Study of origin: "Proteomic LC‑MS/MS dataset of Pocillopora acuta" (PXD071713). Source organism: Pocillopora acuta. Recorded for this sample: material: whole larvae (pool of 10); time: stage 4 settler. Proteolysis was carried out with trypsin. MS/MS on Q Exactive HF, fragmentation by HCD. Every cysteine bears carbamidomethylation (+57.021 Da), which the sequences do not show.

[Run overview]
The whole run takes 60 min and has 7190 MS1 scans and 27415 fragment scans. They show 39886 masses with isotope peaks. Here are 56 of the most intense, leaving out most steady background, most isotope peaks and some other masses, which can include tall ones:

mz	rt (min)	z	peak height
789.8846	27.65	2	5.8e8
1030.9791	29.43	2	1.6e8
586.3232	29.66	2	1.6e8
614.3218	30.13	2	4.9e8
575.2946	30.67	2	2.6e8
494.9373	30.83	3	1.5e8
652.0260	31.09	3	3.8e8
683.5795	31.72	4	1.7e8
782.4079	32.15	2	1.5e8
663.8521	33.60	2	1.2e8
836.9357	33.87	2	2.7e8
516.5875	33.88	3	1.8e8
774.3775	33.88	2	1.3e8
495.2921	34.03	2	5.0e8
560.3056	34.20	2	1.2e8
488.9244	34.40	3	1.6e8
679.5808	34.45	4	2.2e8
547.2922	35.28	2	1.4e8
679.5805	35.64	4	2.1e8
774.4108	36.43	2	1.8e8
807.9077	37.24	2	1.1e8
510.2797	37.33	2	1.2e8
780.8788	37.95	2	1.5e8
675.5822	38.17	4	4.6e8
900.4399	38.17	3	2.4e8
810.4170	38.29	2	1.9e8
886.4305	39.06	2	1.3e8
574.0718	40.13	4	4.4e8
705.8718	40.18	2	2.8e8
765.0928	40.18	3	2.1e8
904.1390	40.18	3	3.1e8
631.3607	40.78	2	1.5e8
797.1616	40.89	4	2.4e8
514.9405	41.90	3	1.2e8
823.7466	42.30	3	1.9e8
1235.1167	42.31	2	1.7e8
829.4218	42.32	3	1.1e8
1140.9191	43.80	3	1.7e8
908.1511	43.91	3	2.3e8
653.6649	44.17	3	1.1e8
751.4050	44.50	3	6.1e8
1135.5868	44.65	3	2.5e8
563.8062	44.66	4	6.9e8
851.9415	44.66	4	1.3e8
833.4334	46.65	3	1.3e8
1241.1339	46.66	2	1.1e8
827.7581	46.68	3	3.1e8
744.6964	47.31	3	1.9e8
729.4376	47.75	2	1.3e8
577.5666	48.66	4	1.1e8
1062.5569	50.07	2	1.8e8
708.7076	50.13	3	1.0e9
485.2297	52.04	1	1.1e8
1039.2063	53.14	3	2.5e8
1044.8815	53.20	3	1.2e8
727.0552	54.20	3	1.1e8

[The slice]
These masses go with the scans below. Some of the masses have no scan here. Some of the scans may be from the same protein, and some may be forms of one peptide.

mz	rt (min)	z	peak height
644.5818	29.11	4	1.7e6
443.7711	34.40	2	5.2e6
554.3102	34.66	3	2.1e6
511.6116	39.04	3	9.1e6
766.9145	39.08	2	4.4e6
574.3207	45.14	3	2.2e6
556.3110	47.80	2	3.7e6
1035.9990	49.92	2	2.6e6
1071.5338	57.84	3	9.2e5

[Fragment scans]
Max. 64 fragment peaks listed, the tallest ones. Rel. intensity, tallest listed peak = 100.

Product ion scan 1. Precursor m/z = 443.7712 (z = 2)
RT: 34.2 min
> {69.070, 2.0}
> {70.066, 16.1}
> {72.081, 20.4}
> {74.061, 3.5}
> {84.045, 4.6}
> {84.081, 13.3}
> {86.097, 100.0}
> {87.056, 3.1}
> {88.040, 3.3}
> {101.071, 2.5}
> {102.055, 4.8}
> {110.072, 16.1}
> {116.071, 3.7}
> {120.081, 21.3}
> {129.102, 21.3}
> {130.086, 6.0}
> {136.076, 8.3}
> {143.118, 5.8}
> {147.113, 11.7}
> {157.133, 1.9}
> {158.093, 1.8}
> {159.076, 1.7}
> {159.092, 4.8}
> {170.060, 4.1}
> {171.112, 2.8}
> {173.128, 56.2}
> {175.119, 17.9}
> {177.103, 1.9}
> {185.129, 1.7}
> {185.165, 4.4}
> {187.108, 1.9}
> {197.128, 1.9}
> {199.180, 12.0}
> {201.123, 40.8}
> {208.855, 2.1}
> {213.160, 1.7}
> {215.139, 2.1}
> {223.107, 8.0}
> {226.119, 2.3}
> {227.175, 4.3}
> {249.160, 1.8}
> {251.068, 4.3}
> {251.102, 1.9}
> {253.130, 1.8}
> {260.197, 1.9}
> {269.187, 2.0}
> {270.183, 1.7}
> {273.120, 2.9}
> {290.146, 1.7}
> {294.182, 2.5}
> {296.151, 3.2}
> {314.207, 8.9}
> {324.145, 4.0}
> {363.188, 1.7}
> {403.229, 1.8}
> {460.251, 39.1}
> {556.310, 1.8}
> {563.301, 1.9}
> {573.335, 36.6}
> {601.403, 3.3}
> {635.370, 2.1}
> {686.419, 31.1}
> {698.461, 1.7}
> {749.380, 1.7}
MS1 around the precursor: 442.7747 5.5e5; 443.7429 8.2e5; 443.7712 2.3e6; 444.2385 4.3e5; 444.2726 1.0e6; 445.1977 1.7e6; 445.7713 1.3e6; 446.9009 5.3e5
Annotation: 175.119: y1 | 290.146: y2 | 403.229: y3 | 460.251: y4 | 573.335: y5 | 686.419: y6 | 201.123: b2 | 314.207: b3 | 158.093: y1-NH3 | 273.120: y2-NH3 | 556.310: y5-NH3 | 173.128: a2 | 143.118: internal LG-CO | 171.112: internal LG | 199.180: internal LL-CO | 227.175: internal LL | 86.097: immonium L/I | 88.040: immonium D
Peptide candidates:
1. SLLLGLDR | 99%

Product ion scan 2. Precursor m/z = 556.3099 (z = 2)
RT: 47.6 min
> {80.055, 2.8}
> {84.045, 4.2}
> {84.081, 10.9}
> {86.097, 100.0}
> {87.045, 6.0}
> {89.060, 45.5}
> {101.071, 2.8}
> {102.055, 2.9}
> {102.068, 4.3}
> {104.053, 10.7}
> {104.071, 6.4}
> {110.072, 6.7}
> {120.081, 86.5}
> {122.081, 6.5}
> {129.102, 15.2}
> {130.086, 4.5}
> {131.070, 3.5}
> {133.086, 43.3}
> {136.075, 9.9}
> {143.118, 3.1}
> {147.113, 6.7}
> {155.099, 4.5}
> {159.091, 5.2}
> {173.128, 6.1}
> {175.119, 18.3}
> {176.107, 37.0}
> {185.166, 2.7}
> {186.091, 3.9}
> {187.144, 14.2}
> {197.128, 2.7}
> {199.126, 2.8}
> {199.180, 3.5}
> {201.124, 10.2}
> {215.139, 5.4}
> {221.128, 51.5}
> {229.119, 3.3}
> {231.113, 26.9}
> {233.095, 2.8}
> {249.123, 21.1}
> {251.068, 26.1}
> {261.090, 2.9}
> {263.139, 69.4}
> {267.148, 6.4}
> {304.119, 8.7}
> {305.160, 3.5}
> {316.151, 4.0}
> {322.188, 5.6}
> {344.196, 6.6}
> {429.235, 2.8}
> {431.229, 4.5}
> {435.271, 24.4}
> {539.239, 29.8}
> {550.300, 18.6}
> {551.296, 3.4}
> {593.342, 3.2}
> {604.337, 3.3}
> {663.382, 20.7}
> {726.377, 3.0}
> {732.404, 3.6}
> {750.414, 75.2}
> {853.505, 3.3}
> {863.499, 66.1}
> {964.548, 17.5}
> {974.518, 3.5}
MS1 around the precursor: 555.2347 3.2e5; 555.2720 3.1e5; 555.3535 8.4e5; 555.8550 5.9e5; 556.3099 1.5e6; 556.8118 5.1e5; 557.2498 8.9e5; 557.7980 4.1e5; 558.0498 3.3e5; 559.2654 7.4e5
Annotation: 175.119: y1 | 322.188: y2 | 435.271: y3 | 550.300: y4 | 663.382: y5 | 750.414: y6 | 863.499: y7 | 964.548: y8 | 249.123: b2 | 305.160: y2-NH3 | 732.404: y6-H2O | 231.113: b2-H2O | 344.196: b3-H2O | 431.229: b4-H2O | 221.128: a2 | 173.128: internal LS-CO | 187.144: internal TL-CO | 197.128: internal TL-H2O | 201.124: internal LS | 215.139: internal TL | 229.119: internal LD | 316.151: internal SLD | 429.235: internal LSLD | 86.097: immonium L/I | 120.081: immonium F
Peptide candidates:
1. FTLSLDLFR | 99%

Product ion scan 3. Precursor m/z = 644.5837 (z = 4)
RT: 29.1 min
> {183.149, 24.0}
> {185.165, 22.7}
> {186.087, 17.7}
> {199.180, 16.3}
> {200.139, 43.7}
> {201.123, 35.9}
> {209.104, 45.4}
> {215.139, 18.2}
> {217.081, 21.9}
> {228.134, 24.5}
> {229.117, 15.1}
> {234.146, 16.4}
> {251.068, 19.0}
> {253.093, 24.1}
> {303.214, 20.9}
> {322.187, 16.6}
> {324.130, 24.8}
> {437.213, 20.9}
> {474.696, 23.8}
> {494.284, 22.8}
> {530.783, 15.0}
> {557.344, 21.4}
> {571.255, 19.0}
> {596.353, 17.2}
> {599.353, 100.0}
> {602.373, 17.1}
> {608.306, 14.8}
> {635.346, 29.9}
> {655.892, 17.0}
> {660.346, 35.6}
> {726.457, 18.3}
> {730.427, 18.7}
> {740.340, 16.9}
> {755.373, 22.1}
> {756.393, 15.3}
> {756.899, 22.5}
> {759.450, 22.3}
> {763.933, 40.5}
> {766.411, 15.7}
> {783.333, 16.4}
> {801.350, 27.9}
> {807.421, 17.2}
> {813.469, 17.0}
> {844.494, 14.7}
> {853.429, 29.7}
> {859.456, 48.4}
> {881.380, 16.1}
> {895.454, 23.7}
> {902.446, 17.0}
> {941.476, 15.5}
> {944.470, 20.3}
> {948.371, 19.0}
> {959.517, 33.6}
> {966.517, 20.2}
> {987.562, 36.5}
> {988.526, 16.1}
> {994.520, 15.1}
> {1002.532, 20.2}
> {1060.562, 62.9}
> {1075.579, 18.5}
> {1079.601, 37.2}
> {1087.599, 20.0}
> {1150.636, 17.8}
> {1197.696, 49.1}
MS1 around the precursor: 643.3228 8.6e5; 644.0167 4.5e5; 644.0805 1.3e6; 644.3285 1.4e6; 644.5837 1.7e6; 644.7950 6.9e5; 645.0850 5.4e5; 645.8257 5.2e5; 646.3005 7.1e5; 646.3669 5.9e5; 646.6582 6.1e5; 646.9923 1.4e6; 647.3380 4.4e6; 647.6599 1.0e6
Annotation: 730.427: y6 | 859.456: y7 | 987.562: y8 | 494.284: y8++ | 1197.696: y10 | 599.353: y10++ | 655.892: y11++ | 763.933: y13++ | 813.469: y14++ | 253.093: b2 | 324.130: b3 | 437.213: b4 | 801.350: b7 | 948.371: b8 | 474.696: b8++ | 783.333: b7-H2O | 322.187: internal HAI
Peptide candidates:
1. DHAIYSNM[Oxidation]VSEIPIKENQIVTR isolated at M+2 | 99%

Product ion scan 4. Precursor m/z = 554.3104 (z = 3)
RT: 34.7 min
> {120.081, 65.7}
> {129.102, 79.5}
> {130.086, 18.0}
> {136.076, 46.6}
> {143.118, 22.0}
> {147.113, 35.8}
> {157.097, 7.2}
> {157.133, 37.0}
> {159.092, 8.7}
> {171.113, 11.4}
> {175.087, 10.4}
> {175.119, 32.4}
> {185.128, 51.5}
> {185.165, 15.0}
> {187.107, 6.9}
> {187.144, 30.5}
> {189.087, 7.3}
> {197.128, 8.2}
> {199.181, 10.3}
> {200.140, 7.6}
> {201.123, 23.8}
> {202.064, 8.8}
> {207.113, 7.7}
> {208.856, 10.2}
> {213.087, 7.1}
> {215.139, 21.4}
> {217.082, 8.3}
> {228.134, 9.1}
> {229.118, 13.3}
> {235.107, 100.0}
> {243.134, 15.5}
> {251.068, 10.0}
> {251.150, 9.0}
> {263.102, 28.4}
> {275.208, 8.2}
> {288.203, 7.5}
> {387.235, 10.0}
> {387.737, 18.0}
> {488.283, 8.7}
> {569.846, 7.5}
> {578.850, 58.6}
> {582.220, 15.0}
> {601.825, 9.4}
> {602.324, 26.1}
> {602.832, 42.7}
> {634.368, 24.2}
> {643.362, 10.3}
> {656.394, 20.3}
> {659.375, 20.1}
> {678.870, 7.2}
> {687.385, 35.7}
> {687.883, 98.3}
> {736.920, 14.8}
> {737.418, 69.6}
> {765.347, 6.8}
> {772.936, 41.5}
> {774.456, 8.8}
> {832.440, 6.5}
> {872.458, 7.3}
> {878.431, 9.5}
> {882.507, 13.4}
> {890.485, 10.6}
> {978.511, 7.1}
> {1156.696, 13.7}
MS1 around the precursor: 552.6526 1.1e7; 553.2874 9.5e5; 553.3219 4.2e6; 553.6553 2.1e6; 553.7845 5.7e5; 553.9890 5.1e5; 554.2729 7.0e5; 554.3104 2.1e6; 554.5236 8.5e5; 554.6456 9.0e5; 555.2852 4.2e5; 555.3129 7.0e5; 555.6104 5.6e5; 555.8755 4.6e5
Annotation: 147.113: y1 | 275.208: y2 | 1156.696: y10 | 578.850: y10++ | 263.102: b2 | 129.102: y1-H2O | 130.086: y1-NH3 | 569.846: y10-H2O++ | 634.368: y11-H2O++ | 235.107: a2 | 120.081: immonium F
Peptide candidates:
1. DFLEPDTIKDLVKK | 90%

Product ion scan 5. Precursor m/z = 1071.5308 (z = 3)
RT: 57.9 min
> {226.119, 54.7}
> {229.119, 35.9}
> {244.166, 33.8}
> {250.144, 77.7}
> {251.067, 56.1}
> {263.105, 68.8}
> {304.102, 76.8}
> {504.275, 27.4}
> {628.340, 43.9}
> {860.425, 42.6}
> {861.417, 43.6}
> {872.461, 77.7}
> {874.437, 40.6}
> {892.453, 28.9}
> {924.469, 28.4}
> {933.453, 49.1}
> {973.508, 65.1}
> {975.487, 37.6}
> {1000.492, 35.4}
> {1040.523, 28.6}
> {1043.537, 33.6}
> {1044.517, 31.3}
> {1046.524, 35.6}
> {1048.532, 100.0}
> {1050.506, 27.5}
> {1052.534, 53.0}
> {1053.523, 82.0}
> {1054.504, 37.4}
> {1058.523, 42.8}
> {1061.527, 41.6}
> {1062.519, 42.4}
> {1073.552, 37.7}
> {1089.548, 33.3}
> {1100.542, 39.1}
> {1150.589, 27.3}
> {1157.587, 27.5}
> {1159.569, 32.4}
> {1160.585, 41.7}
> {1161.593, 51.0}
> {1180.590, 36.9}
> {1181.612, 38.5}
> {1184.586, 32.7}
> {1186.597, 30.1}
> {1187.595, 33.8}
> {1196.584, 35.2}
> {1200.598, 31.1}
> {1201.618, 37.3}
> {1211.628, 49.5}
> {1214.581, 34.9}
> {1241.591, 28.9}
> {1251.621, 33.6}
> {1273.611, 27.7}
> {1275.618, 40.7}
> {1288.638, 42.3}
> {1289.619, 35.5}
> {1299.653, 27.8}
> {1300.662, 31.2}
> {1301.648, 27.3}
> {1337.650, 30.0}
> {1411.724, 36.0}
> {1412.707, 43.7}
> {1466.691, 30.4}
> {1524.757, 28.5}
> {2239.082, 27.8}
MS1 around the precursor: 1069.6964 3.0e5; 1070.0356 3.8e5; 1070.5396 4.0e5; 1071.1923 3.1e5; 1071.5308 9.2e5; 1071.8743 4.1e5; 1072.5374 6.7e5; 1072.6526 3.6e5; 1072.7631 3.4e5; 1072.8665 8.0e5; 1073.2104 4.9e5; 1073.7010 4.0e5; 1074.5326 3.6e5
Annotation: 1058.523: y9 | 1157.587: y10 | 924.469: b8 | 1241.591: b21++ | 1040.523: y9-H2O | 1150.589: b10-NH3 | 1411.724: b12-H2O | 1412.707: b12-NH3 | 1337.650: b23-H2O++ | 1466.691: b25-H2O++
Peptide candidates:
1. CGTILKHNKDYVIYSNM[Oxidation]VSEIPLEENK isolated at M+2 | 45%
2. SPHISHNISSVSTQRLASNAAIDEKYGDSK | 10%
3. CGTILKHNKDYVIYSN[Deamidated]M[Oxidation]VSEIPLEENK isolated at M+1 | 5%

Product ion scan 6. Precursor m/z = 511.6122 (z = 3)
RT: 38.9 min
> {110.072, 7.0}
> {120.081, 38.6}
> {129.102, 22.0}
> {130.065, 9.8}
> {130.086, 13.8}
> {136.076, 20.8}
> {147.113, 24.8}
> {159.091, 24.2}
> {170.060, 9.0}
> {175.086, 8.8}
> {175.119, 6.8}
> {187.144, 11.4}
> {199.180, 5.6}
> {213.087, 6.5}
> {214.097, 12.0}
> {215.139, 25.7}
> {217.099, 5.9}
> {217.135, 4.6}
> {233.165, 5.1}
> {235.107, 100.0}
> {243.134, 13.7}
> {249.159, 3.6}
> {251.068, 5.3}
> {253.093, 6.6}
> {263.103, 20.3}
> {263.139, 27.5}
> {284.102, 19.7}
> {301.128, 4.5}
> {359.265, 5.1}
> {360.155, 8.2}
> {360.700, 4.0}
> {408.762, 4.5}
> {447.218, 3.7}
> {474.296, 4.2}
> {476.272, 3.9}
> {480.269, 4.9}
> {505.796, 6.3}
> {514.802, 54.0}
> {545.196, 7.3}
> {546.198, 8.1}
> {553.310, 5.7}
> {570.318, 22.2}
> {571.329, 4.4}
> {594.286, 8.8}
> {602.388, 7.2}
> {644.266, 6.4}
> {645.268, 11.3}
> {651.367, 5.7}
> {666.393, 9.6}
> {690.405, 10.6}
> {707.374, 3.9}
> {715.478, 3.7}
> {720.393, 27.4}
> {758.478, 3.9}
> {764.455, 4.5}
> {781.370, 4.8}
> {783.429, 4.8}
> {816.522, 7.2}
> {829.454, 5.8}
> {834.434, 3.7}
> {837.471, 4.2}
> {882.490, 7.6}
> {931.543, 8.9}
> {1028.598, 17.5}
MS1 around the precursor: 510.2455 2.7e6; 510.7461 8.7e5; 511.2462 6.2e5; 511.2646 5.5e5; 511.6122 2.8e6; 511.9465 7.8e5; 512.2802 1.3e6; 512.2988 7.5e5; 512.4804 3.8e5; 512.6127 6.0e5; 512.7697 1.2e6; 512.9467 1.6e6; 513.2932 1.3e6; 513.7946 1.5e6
Compared with scan 4, the neutral mass is about 128.09 Da lighter. The peaks in common include scan 4's b2 and y1. Shifted by that mass, divided by the ion's charge: scan 4's y10 to 1028.598 (y9 here), y10++ to 514.802 (y9++ here).
Annotation: 147.113: y1 | 359.265: y3 | 474.296: y4 | 602.388: y5 | 715.478: y6 | 816.522: y7 | 408.762: y7++ | 931.543: y8 | 1028.598: y9 | 514.802: y9++ | 263.103: b2 | 129.102: y1-H2O | 130.086: y1-NH3 | 505.796: y9-H2O++ | 570.318: y10-H2O++ | 235.107: a2 | 187.144: internal TI-CO | 213.087: internal PD | 215.139: internal TI | 243.134: internal LE | 120.081: immonium F
Peptide candidates:
1. DFLEPDTIKDLVK | 99%

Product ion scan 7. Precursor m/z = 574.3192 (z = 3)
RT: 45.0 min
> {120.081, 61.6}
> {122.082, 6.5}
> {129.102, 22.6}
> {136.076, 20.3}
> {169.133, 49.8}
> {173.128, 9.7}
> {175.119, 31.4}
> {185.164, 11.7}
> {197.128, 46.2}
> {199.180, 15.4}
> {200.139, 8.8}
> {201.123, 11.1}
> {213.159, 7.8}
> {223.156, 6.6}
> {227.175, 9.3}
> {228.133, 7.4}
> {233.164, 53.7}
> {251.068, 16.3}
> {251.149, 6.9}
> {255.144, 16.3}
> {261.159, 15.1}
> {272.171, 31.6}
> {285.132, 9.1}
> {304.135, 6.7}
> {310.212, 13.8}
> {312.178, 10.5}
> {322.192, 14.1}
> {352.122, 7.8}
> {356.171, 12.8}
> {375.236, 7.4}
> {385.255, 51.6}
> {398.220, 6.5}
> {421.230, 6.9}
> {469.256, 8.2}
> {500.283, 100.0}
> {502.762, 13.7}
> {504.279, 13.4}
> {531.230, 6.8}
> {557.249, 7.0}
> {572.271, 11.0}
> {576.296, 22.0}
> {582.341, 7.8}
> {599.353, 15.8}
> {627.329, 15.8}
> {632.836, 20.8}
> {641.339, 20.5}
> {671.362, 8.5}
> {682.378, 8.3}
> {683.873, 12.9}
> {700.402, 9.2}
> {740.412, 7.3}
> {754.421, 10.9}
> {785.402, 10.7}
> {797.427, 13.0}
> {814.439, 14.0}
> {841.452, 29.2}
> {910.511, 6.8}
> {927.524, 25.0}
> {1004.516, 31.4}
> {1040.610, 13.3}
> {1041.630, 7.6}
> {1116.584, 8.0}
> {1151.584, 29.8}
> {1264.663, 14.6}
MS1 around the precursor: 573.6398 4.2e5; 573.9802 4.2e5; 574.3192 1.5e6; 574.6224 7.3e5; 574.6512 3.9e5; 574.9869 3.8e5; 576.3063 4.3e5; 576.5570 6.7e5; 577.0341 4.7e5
Annotation: 175.119: y1 | 375.236: y3 | 504.279: y4 | 641.339: y5 | 754.421: y6 | 841.452: y7 | 421.230: y7++ | 1004.516: y8 | 502.762: y8++ | 1151.584: y9 | 576.296: y9++ | 1264.663: y10 | 632.836: y10++ | 682.378: y11++ | 261.159: b2 | 233.164: a2 | 310.212: internal IPV | 120.081: immonium F | 136.076: immonium Y
Peptide candidates:
1. FIPVIFYSLHESLR | 99%

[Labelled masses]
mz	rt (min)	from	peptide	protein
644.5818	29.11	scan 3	DHAIYSNM[Oxidation]VSEIPIKENQIVTR isolated at M+2	a variant or close relative of Uncharacterized protein (A0AAU9WVB6)
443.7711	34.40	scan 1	SLLLGLDR	Uncharacterized protein (A0AAU9WVB6)
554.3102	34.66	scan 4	DFLEPDTIKDLVKK	Histidine kinase/HSP90-like ATPase domain-containing protein (A0A3M6TBK7)
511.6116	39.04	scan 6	DFLEPDTIKDLVK	Histidine kinase/HSP90-like ATPase domain-containing protein (A0A3M6TBK7)
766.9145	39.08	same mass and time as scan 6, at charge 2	DFLEPDTIKDLVK	Histidine kinase/HSP90-like ATPase domain-containing protein (A0A3M6TBK7)
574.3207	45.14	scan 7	FIPVIFYSLHESLR	Uncharacterized protein (A0AAU9WVB6)
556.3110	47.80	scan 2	FTLSLDLFR	Uncharacterized protein (A0AAU9WVB6)
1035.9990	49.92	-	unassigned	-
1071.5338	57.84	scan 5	CGTILKHNKDYVIYSNM[Oxidation]VSEIPLEENK isolated at M+2 (only a guess)	Uncharacterized protein (A0AAU9WVB6), if the peptide is right

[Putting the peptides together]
- Scans 1, 2, 3 and 7: 4 peptides of Uncharacterized protein (PMEA_00012513, A0AAU9WVB6, Pocillopora meandrina) or of its close relatives. Scan 5 may belong here too.
- Scans 4 and 6: 2 peptides of Histidine kinase/HSP90-like ATPase domain-containing protein (pdam_00012456, A0A3M6TBK7, Pocillopora damicornis). These scans cover residues 276-289 of its 883 residues.